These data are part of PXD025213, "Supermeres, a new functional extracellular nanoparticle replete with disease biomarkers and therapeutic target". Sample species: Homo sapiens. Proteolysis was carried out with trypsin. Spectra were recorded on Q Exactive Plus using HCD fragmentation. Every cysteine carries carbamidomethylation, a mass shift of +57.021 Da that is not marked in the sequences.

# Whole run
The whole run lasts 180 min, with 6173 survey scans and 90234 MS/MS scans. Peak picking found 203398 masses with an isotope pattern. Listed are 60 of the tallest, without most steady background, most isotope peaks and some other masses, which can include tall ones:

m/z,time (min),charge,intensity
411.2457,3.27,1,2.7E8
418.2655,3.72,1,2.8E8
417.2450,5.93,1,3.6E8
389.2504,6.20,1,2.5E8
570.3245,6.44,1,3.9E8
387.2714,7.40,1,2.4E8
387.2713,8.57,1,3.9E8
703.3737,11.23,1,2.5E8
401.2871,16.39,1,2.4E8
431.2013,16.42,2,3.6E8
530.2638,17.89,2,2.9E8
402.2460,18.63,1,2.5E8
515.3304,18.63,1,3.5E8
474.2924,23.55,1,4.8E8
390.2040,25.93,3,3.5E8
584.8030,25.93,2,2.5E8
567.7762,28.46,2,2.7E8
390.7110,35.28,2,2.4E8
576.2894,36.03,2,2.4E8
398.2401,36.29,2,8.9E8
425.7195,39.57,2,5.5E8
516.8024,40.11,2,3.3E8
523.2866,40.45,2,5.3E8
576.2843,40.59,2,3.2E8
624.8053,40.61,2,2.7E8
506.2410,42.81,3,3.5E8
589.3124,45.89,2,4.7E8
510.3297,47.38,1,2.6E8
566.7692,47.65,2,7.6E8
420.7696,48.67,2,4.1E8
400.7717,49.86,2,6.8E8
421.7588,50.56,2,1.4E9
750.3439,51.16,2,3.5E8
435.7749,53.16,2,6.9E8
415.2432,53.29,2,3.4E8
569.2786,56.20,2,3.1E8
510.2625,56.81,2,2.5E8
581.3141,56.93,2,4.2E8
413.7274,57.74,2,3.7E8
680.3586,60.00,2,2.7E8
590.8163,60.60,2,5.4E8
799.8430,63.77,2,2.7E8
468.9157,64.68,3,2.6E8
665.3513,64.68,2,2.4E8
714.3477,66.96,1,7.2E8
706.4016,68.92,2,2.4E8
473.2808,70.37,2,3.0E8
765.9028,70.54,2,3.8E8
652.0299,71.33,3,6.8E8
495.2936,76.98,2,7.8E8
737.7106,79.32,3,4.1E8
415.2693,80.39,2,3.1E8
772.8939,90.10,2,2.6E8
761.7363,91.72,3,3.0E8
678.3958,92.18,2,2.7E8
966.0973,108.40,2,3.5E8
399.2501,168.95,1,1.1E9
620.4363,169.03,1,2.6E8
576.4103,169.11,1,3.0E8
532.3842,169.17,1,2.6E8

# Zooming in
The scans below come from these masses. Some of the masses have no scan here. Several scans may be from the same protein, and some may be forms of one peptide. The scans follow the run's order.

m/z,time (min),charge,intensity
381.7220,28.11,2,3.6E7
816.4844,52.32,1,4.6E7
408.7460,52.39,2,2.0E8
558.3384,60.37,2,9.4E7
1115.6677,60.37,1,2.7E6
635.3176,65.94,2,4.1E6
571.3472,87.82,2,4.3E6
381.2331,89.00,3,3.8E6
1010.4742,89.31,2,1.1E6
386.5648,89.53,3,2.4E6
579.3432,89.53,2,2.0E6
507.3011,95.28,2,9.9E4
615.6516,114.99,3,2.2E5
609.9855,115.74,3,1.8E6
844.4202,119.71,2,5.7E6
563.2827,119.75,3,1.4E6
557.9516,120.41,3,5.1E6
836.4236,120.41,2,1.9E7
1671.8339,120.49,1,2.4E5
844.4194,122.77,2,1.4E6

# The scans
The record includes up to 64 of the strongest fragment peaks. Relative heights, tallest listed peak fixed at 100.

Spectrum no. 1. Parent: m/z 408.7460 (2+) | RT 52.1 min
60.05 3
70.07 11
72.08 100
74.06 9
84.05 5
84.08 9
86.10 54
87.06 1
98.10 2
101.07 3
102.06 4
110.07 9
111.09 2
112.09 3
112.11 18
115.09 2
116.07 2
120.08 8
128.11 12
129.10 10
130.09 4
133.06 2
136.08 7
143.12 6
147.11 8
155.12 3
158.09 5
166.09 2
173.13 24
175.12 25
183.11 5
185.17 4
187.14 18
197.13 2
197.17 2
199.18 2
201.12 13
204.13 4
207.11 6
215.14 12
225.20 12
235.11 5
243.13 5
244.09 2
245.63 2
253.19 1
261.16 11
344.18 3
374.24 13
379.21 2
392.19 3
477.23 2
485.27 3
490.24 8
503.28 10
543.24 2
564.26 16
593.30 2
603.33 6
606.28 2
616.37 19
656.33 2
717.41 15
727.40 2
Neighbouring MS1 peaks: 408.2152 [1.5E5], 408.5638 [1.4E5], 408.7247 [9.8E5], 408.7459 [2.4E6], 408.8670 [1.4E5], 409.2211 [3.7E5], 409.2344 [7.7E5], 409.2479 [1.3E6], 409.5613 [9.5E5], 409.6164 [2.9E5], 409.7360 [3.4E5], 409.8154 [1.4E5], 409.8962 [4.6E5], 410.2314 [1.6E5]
Annotation: 147.11 -> y1+ | 204.13 -> y2+ | 261.16 -> y3+ | 374.24 -> y4+ | 503.28 -> y5+ | 616.37 -> y6+ | 717.41 -> y7+ | 201.12 -> b2+ | 129.10 -> y1-H2O+ | 130.09 -> y1-NH3+ | 485.27 -> y5-H2O+ | 183.11 -> b2-H2O+ | 173.13 -> a2+ | 187.14 -> internal TL-CO | 197.13 -> internal TL-H2O | 215.14 -> internal TL | 243.13 -> internal LE | 72.08 -> imm V | 74.06 -> imm T | 84.05 -> imm E-H2O | 84.08 -> imm K-NH3 | 86.10 -> imm L/I | 102.06 -> imm E
Interpretation: VTLELGGK - 0.99

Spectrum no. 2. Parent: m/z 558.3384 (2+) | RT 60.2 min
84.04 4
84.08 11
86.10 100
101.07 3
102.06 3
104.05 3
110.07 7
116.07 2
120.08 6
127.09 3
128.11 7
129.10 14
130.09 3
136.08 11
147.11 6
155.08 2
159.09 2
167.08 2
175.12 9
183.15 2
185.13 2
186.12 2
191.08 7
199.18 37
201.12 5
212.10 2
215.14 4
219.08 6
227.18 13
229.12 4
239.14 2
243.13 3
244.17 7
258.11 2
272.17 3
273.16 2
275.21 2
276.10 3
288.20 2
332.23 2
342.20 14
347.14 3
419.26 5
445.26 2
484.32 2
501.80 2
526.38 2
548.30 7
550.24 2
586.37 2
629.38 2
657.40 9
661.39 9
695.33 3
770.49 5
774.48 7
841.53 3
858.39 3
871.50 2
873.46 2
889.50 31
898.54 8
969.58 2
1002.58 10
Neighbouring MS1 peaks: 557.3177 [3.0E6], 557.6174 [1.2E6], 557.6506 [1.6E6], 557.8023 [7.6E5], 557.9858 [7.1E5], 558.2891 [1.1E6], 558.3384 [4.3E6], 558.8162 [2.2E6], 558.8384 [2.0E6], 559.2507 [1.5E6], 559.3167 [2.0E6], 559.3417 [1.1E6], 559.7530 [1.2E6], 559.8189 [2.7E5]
Annotation: 147.11 -> y1+ | 275.21 -> y2+ | 332.23 -> y3+ | 419.26 -> y4+ | 548.30 -> y5+ | 661.39 -> y6+ | 774.48 -> y7+ | 889.50 -> y8+ | 445.26 -> y8++ | 1002.58 -> y9+ | 501.80 -> y9++ | 227.18 -> b2+ | 342.20 -> b3+ | 129.10 -> y1-H2O+ | 130.09 -> y1-NH3+ | 871.50 -> y8-H2O+ | 199.18 -> a2+ | 186.12 -> internal GK | 201.12 -> internal LD-CO | 215.14 -> internal IE-CO | 229.12 -> internal LD | 243.13 -> internal IE | 273.16 -> internal SGK | 84.04 -> imm E-H2O | 84.08 -> imm K-NH3 | 86.10 -> imm L/I | 102.06 -> imm E
Interpretation: ILDLIESGKK - 0.99

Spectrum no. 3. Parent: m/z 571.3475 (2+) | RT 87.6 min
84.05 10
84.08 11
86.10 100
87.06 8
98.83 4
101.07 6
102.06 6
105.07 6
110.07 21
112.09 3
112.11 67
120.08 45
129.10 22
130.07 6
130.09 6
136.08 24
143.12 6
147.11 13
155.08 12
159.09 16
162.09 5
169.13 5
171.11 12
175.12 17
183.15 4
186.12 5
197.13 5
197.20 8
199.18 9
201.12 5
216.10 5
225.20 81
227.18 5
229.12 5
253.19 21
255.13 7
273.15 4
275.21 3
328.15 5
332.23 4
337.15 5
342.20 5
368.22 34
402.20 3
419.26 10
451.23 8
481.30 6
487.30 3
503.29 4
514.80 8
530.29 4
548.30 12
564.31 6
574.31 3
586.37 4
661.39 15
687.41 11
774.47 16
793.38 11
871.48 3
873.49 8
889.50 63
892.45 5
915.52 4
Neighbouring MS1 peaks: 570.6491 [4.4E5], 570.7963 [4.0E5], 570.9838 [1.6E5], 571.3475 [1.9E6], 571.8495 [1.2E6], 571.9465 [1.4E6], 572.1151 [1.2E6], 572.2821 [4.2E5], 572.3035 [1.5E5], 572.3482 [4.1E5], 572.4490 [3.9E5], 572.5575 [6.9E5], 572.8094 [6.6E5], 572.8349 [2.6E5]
Annotation: 147.11 -> y1+ | 275.21 -> y2+ | 332.23 -> y3+ | 419.26 -> y4+ | 548.30 -> y5+ | 661.39 -> y6+ | 774.47 -> y7+ | 889.50 -> y8+ | 253.19 -> b2+ | 368.22 -> b3+ | 481.30 -> b4+ | 129.10 -> y1-H2O+ | 130.09 -> y1-NH3+ | 530.29 -> y5-H2O+ | 112.11 -> a1+ | 225.20 -> a2+ | 186.12 -> internal GK | 199.18 -> internal LI-CO | 201.12 -> internal LD-CO | 227.18 -> internal LI | 229.12 -> internal LD | 273.15 -> internal SGK | 342.20 -> internal LDL | 402.20 -> internal ESGK | 84.05 -> imm E-H2O | 84.08 -> imm K-NH3 | 86.10 -> imm L/I | 102.06 -> imm E
Interpretation: [Delta:H(2)C(2)]-ILDLIESGKK - 0.45

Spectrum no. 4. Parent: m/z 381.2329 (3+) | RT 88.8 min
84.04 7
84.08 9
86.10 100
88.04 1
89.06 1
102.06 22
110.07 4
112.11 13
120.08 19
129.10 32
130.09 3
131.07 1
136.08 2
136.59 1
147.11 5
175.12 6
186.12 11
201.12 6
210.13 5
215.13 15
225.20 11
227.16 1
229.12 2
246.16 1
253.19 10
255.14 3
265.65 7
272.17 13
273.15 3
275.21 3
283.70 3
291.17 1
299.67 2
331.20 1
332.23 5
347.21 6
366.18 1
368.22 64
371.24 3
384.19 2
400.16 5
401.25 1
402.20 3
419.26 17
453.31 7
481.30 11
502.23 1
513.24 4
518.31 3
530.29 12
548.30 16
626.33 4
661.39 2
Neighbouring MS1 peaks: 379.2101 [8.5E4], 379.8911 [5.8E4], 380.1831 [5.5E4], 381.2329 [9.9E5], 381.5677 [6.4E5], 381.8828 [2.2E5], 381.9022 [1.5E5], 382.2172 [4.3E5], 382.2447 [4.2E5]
Against scan 2, the neutral mass is about 26.01 Da heavier. The peaks in common include scan 2's y1+, y2+, y3+, y4+, y5+ and y6+. Shifted by that mass: scan 2's b2+ to 253.19, b3+ to 368.22.
Annotation: 147.11 -> y1+ | 275.21 -> y2+ | 332.23 -> y3+ | 419.26 -> y4+ | 210.13 -> y4++ | 548.30 -> y5+ | 661.39 -> y6+ | 331.20 -> y6++ | 253.19 -> b2+ | 368.22 -> b3+ | 481.30 -> b4+ | 129.10 -> y1-H2O+ | 130.09 -> y1-NH3+ | 401.25 -> y4-H2O+ | 530.29 -> y5-H2O+ | 265.65 -> y5-H2O++ | 112.11 -> a1+ | 225.20 -> a2+ | 453.31 -> a4+ | 186.12 -> internal GK | 201.12 -> internal LD-CO | 229.12 -> internal LD | 273.15 -> internal SGK | 402.20 -> internal ESGK | 84.04 -> imm E-H2O | 84.08 -> imm K-NH3 | 86.10 -> imm L/I | 88.04 -> imm D | 102.06 -> imm E
Interpretation: [Delta:H(2)C(2)]-ILDLIESGKK - 0.90

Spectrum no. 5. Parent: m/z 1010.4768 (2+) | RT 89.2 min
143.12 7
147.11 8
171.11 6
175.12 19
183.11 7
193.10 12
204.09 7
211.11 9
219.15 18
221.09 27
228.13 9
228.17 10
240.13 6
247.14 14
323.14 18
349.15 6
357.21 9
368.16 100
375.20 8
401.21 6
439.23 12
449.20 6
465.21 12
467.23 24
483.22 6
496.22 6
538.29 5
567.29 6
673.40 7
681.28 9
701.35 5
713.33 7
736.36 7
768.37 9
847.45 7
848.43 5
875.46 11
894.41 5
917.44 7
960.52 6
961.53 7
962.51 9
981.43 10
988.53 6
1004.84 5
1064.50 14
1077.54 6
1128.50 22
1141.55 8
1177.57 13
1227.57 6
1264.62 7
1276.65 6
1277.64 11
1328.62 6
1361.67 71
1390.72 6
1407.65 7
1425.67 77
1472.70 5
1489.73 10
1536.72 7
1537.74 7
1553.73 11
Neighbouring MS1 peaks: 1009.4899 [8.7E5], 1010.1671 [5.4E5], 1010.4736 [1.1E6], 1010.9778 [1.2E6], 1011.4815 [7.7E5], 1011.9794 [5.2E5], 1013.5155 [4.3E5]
Annotation: 175.12 -> y1+ | 465.21 -> y3+ | 681.28 -> y5+ | 894.41 -> y7+ | 981.43 -> y8+ | 1128.50 -> y9+ | 1227.57 -> y10+ | 1328.62 -> y11+ | 1425.67 -> y12+ | 713.33 -> y12++ | 1553.73 -> y13+ | 221.09 -> b2+ | 368.16 -> b3+ | 467.23 -> b4+ | 401.21 -> y3-CH4SO+ | 917.44 -> y8-CH4SO+ | 1064.50 -> y9-CH4SO+ | 1264.62 -> y11-CH4SO+ | 1361.67 -> y12-CH4SO+ | 1407.65 -> y12-H2O+ | 1489.73 -> y13-CH4SO+ | 768.37 -> y13-H2O++ | 1537.74 -> b14-H2O+ | 193.10 -> a2+ | 439.23 -> a4+ | 219.15 -> internal FV-CO | 228.13 -> internal VQ | 247.14 -> internal FV | 349.15 -> internal FSN | 375.20 -> internal FVQ
Interpretation: GYFVQPTVFSNVTDE[Methyl]M[Oxidation]R - 0.90

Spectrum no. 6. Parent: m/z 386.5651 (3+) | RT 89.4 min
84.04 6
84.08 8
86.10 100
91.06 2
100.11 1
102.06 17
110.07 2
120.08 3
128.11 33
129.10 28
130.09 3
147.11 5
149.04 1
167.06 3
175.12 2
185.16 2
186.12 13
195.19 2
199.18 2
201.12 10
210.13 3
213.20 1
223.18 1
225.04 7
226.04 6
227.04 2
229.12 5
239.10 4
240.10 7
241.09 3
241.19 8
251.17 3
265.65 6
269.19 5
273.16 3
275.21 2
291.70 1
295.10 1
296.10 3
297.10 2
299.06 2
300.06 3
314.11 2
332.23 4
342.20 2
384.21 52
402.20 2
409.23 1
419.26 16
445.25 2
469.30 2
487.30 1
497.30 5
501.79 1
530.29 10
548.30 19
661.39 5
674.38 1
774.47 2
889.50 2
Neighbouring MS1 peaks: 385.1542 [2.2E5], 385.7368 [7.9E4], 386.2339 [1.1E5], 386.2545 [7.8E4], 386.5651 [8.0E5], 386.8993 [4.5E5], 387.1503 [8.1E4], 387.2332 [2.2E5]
Compared with scan 2, the neutral mass is about 42.01 Da heavier. Shared peaks include scan 2's y3+, y4+, y5+, y6+, y7+, y8+, y8++ and y9++. Moved by the same mass: scan 2's b2+ to 269.19, b3+ to 384.21.
Annotation: 147.11 -> y1+ | 275.21 -> y2+ | 332.23 -> y3+ | 419.26 -> y4+ | 210.13 -> y4++ | 548.30 -> y5+ | 661.39 -> y6+ | 774.47 -> y7+ | 889.50 -> y8+ | 445.25 -> y8++ | 501.79 -> y9++ | 269.19 -> b2+ | 384.21 -> b3+ | 497.30 -> b4+ | 129.10 -> y1-H2O+ | 130.09 -> y1-NH3+ | 530.29 -> y5-H2O+ | 265.65 -> y5-H2O++ | 251.17 -> b2-H2O+ | 128.11 -> a1+ | 241.19 -> a2+ | 469.30 -> a4+ | 186.12 -> internal GK | 201.12 -> internal LD-CO | 229.12 -> internal LD | 273.16 -> internal SGK | 342.20 -> internal LDL | 402.20 -> internal ESGK | 84.04 -> imm E-H2O | 84.08 -> imm K-NH3 | 86.10 -> imm L/I | 102.06 -> imm E
Interpretation: [Acetyl]-ILDLIESGKK - 0.90

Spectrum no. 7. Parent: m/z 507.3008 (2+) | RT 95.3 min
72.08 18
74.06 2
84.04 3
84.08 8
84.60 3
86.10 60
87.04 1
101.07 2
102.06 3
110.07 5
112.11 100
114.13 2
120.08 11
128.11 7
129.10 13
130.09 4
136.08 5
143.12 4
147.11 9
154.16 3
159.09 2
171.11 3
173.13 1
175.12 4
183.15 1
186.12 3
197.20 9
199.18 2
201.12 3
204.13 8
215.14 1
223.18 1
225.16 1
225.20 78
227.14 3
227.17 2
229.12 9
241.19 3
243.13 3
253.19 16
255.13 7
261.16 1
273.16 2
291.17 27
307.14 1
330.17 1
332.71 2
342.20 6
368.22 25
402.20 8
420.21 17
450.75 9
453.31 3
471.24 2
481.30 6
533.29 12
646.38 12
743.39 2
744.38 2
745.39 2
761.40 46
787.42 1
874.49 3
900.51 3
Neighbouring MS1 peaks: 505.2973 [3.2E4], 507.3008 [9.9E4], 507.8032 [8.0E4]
Relative to scan 4, this peptide measures about 128.09 Da lighter. Shared peaks include that scan's b2+, b3+, b4+ and y1+. Moved by the same mass: scan 4's y3+ to 204.13 (y2+ here), y4+ to 291.17 (y3+ here), y5+ to 420.21 (y4+ here), y6+ to 533.29 (y5+ here).
Annotation: 147.11 -> y1+ | 204.13 -> y2+ | 291.17 -> y3+ | 420.21 -> y4+ | 533.29 -> y5+ | 646.38 -> y6+ | 761.40 -> y7+ | 874.49 -> y8+ | 253.19 -> b2+ | 368.22 -> b3+ | 481.30 -> b4+ | 129.10 -> y1-H2O+ | 130.09 -> y1-NH3+ | 186.12 -> y2-H2O+ | 273.16 -> y3-H2O+ | 402.20 -> y4-H2O+ | 743.39 -> y7-H2O+ | 744.38 -> y7-NH3+ | 112.11 -> a1+ | 225.20 -> a2+ | 453.31 -> a4+ | 199.18 -> internal LI-CO | 201.12 -> internal LD-CO | 215.14 -> internal IE-CO | 227.17 -> internal LI | 229.12 -> internal LD | 243.13 -> internal IE | 330.17 -> internal IES | 342.20 -> internal LDL | 471.24 -> internal DLIE | 84.04 -> imm E-H2O | 84.08 -> imm K-NH3 | 86.10 -> imm L/I | 102.06 -> imm E
Interpretation: [Delta:H(2)C(2)]-ILDLIESGK - 0.75

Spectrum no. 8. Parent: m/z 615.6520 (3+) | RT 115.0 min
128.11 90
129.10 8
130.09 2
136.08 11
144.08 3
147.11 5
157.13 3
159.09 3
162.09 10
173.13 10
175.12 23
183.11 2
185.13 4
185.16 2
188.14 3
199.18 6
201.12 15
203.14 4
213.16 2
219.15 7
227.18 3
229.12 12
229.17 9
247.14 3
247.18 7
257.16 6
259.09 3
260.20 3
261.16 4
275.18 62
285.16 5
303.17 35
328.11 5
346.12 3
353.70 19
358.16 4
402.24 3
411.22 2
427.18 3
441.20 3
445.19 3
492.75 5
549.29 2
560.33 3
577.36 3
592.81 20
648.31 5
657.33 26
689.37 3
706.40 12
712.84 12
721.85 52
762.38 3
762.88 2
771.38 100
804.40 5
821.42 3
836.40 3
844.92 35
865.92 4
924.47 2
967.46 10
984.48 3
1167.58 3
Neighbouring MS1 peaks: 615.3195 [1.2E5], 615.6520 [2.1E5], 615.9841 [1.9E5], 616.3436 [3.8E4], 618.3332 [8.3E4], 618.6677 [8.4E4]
Annotation: 175.12 -> y1+ | 577.36 -> y4+ | 706.40 -> y5+ | 353.70 -> y5++ | 821.42 -> y6+ | 411.22 -> y6++ | 984.48 -> y7+ | 492.75 -> y7++ | 549.29 -> y8++ | 592.81 -> y9++ | 657.33 -> y10++ | 721.85 -> y11++ | 771.38 -> y12++ | 844.92 -> y13++ | 560.33 -> y4-NH3+ | 689.37 -> y5-NH3+ | 804.40 -> y6-NH3+ | 967.46 -> y7-NH3+ | 1167.58 -> y9-NH3+ | 712.84 -> y11-H2O++ | 762.38 -> y12-H2O++ | 762.88 -> y12-NH3++ | 836.40 -> y13-NH3++ | 129.10 -> a1+ | 173.13 -> internal SI-CO | 183.11 -> internal SI-H2O | 201.12 -> internal SI | 219.15 -> internal FV-CO | 229.12 -> internal VE | 247.14 -> internal FV | 259.09 -> internal EE | 328.11 -> internal EES-H2O | 346.12 -> internal EES | 358.16 -> internal VEE | 445.19 -> internal VEES | 136.08 -> imm Y
Interpretation: [Carbamyl]-IFVEESIYDEFVRR - 0.85

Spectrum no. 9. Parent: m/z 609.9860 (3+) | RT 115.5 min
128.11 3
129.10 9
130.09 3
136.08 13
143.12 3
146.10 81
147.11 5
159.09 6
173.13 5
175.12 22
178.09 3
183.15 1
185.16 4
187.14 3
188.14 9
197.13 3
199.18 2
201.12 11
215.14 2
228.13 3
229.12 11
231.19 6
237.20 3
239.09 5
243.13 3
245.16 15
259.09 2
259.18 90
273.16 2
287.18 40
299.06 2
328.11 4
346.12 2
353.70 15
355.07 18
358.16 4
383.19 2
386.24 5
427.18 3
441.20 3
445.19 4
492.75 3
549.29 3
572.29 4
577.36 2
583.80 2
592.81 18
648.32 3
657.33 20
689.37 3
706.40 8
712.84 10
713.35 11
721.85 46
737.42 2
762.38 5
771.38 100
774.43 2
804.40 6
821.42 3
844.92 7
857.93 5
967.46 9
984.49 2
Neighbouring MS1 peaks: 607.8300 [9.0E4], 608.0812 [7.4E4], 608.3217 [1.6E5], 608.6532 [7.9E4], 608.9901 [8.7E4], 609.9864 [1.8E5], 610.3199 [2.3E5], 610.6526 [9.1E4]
Against scan 8, this peptide measures about 17.00 Da lighter. Shared peaks include scan 8's y7+, y7++, y8++, y9++, y10++, y11++, y12++ and y13++.
Annotation: 175.12 -> y1+ | 577.36 -> y4+ | 706.40 -> y5+ | 353.70 -> y5++ | 821.42 -> y6+ | 984.49 -> y7+ | 492.75 -> y7++ | 549.29 -> y8++ | 592.81 -> y9++ | 657.33 -> y10++ | 721.85 -> y11++ | 771.38 -> y12++ | 844.92 -> y13++ | 287.18 -> b2+ | 386.24 -> b3+ | 689.37 -> y5-NH3+ | 804.40 -> y6-NH3+ | 967.46 -> y7-NH3+ | 583.80 -> y9-H2O++ | 648.32 -> y10-H2O++ | 712.84 -> y11-H2O++ | 762.38 -> y12-H2O++ | 713.35 -> b6-H2O+ | 259.18 -> a2+ | 173.13 -> internal SI-CO | 201.12 -> internal SI | 229.12 -> internal VE | 259.09 -> internal EE | 328.11 -> internal EES-H2O | 346.12 -> internal EES | 358.16 -> internal VEE | 445.19 -> internal VEES | 136.08 -> imm Y
Interpretation: [Delta:H(2)C(2)]-IFVEESIYDEFVRR - 0.80

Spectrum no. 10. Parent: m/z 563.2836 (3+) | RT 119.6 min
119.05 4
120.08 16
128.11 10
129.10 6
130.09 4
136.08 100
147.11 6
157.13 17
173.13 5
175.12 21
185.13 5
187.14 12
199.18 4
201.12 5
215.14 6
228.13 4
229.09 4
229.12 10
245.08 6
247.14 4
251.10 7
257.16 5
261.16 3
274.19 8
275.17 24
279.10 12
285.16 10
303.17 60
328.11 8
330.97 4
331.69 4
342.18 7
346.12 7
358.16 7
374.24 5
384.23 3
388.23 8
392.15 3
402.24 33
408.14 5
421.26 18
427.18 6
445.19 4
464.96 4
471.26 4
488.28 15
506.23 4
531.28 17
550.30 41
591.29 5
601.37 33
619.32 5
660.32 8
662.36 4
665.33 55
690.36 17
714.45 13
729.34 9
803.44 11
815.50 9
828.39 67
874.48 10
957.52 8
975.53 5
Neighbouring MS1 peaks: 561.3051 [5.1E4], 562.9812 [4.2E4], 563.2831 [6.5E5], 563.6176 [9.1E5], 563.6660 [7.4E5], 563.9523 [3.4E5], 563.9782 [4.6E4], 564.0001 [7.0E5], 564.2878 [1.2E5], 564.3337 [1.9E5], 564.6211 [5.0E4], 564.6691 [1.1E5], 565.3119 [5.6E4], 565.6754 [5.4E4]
Annotation: 175.12 -> y1+ | 274.19 -> y2+ | 421.26 -> y3+ | 550.30 -> y4+ | 665.33 -> y5+ | 828.39 -> y6+ | 303.17 -> b2+ | 402.24 -> b3+ | 531.28 -> b4+ | 660.32 -> b5+ | 257.16 -> y2-NH3+ | 285.16 -> b2-H2O+ | 384.23 -> b3-H2O+ | 729.34 -> b6-H2O+ | 128.11 -> a1+ | 275.17 -> a2+ | 374.24 -> a3+ | 173.13 -> internal SI-CO | 201.12 -> internal SI | 229.12 -> internal VE | 245.08 -> internal DE | 247.14 -> internal FV | 251.10 -> internal YD-CO | 279.10 -> internal YD | 328.11 -> internal EES-H2O | 346.12 -> internal EES | 358.16 -> internal VEE | 392.15 -> internal DEF | 408.14 -> internal YDE | 445.19 -> internal VEES | 120.08 -> imm F | 136.08 -> imm Y
Interpretation: [Acetyl]-IFVEESIYDEFVR - 0.85

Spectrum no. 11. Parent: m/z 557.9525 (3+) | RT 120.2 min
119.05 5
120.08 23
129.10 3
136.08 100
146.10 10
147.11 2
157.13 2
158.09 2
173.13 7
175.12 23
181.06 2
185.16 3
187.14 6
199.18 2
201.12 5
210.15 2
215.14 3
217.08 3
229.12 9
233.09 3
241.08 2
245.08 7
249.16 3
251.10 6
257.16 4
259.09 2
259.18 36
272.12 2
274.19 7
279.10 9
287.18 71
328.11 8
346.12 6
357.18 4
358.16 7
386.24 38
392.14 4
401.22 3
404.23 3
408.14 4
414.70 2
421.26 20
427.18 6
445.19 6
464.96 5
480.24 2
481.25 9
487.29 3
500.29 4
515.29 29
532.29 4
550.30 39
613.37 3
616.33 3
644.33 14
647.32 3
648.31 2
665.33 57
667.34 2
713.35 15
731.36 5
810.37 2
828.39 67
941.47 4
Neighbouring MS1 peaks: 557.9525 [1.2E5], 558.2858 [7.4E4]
Relative to scan 10, the neutral mass is about 15.99 Da lighter. Shared peaks include that scan's y1+, y2+, y3+, y4+, y5+ and y6+. Shifted by that mass: that scan's b2+ to 287.18, b3+ to 386.24, b4+ to 515.29, b5+ to 644.33.
Annotation: 175.12 -> y1+ | 274.19 -> y2+ | 421.26 -> y3+ | 550.30 -> y4+ | 665.33 -> y5+ | 828.39 -> y6+ | 414.70 -> y6++ | 941.47 -> y7+ | 287.18 -> b2+ | 386.24 -> b3+ | 515.29 -> b4+ | 644.33 -> b5+ | 731.36 -> b6+ | 158.09 -> y1-NH3+ | 257.16 -> y2-NH3+ | 404.23 -> y3-NH3+ | 532.29 -> y4-H2O+ | 647.32 -> y5-H2O+ | 810.37 -> y6-H2O+ | 713.35 -> b6-H2O+ | 259.18 -> a2+ | 487.29 -> a4+ | 173.13 -> internal SI-CO | 201.12 -> internal SI | 217.08 -> internal ES | 229.12 -> internal VE | 241.08 -> internal EE-H2O | 245.08 -> internal DE | 251.10 -> internal YD-CO | 259.09 -> internal EE | 279.10 -> internal YD | 328.11 -> internal EES-H2O | 346.12 -> internal EES | 358.16 -> internal VEE | 392.14 -> internal DEF | 408.14 -> internal YDE | 445.19 -> internal VEES | 120.08 -> imm F | 136.08 -> imm Y
Interpretation: [Delta:H(2)C(2)]-IFVEESIYDEFVR - 0.90

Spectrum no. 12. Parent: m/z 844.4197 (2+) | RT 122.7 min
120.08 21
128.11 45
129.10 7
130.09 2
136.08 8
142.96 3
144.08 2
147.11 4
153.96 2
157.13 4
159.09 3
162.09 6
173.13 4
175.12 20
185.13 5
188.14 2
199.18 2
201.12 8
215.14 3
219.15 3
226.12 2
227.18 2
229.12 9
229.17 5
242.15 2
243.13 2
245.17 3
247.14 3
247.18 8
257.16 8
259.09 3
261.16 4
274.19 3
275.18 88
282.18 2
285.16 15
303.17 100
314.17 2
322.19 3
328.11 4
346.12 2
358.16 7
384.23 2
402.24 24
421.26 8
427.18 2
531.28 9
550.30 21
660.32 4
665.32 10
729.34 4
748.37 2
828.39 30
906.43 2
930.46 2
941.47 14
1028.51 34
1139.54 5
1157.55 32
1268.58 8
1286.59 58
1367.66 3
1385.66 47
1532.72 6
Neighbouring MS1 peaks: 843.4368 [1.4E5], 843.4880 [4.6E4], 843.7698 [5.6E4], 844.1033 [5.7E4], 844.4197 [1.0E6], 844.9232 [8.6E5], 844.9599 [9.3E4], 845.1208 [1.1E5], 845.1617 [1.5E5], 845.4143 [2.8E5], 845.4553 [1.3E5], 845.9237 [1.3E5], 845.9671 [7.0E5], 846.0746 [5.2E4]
The same neutral mass as scan 10, in a different charge state, but 3 min later. The peaks in common include that scan's b4+, b5+, y1+, y2+, y3+, y4+, y5+ and y6+.
Annotation: 175.12 -> y1+ | 274.19 -> y2+ | 421.26 -> y3+ | 550.30 -> y4+ | 665.32 -> y5+ | 828.39 -> y6+ | 941.47 -> y7+ | 1028.51 -> y8+ | 1157.55 -> y9+ | 1286.59 -> y10+ | 1385.66 -> y11+ | 1532.72 -> y12+ | 303.17 -> b2+ | 402.24 -> b3+ | 531.28 -> b4+ | 660.32 -> b5+ | 1139.54 -> y9-H2O+ | 1268.58 -> y10-H2O+ | 1367.66 -> y11-H2O+ | 285.16 -> b2-H2O+ | 384.23 -> b3-H2O+ | 729.34 -> b6-H2O+ | 128.11 -> a1+ | 275.18 -> a2+ | 173.13 -> internal SI-CO | 201.12 -> internal SI | 219.15 -> internal FV-CO | 229.12 -> internal VE | 247.14 -> internal FV | 259.09 -> internal EE | 328.11 -> internal EES-H2O | 346.12 -> internal EES | 358.16 -> internal VEE | 120.08 -> imm F | 136.08 -> imm Y
Interpretation: [Acetyl]-IFVEESIYDEFVR - 0.80

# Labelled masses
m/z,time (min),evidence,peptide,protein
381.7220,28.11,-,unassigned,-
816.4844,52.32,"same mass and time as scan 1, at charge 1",VTLELGGK,ALDH1A1 (or a close relative)
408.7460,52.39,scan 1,VTLELGGK,ALDH1A1 (or a close relative)
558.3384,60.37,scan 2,ILDLIESGKK,ALDH1A1
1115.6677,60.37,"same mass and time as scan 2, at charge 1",ILDLIESGKK,ALDH1A1
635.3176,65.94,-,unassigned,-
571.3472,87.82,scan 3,[Delta:H(2)C(2)]-ILDLIESGKK (only a guess),"ALDH1A1, if the peptide is right"
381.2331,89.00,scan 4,[Delta:H(2)C(2)]-ILDLIESGKK,ALDH1A1
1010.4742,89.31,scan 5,GYFVQPTVFSNVTDE[Methyl]M[Oxidation]R,ALDH1A1
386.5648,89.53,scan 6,[Acetyl]-ILDLIESGKK,ALDH1A1
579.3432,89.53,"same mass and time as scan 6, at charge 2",[Acetyl]-ILDLIESGKK,ALDH1A1
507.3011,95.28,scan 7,[Delta:H(2)C(2)]-ILDLIESGK (uncertain),"ALDH1A1, if the peptide is right"
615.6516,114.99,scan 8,[Carbamyl]-IFVEESIYDEFVRR,ALDH1A1
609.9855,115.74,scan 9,[Delta:H(2)C(2)]-IFVEESIYDEFVRR (uncertain),"ALDH1A1, if the peptide is right"
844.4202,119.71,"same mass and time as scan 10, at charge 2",[Acetyl]-IFVEESIYDEFVR,ALDH1A1
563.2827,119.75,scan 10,[Acetyl]-IFVEESIYDEFVR,ALDH1A1
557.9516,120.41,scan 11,[Delta:H(2)C(2)]-IFVEESIYDEFVR,ALDH1A1
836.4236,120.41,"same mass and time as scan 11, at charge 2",[Delta:H(2)C(2)]-IFVEESIYDEFVR,ALDH1A1
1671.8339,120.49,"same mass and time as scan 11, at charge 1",[Delta:H(2)C(2)]-IFVEESIYDEFVR,ALDH1A1
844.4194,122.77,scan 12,[Acetyl]-IFVEESIYDEFVR (uncertain),"ALDH1A1, if the peptide is right"

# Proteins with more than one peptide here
- Scans 1, 2, 4, 5, 6, 8, 10 and 11: 5 peptides of Aldehyde dehydrogenase 1A1 (ALDH1A1, P00352). These scans cover residues 266-273, 309-322, 354-363 and 379-395 of its 501 residues. 1 of the peptides could also come from a close relative. Scans 3, 7, 9 and 12 may belong here too.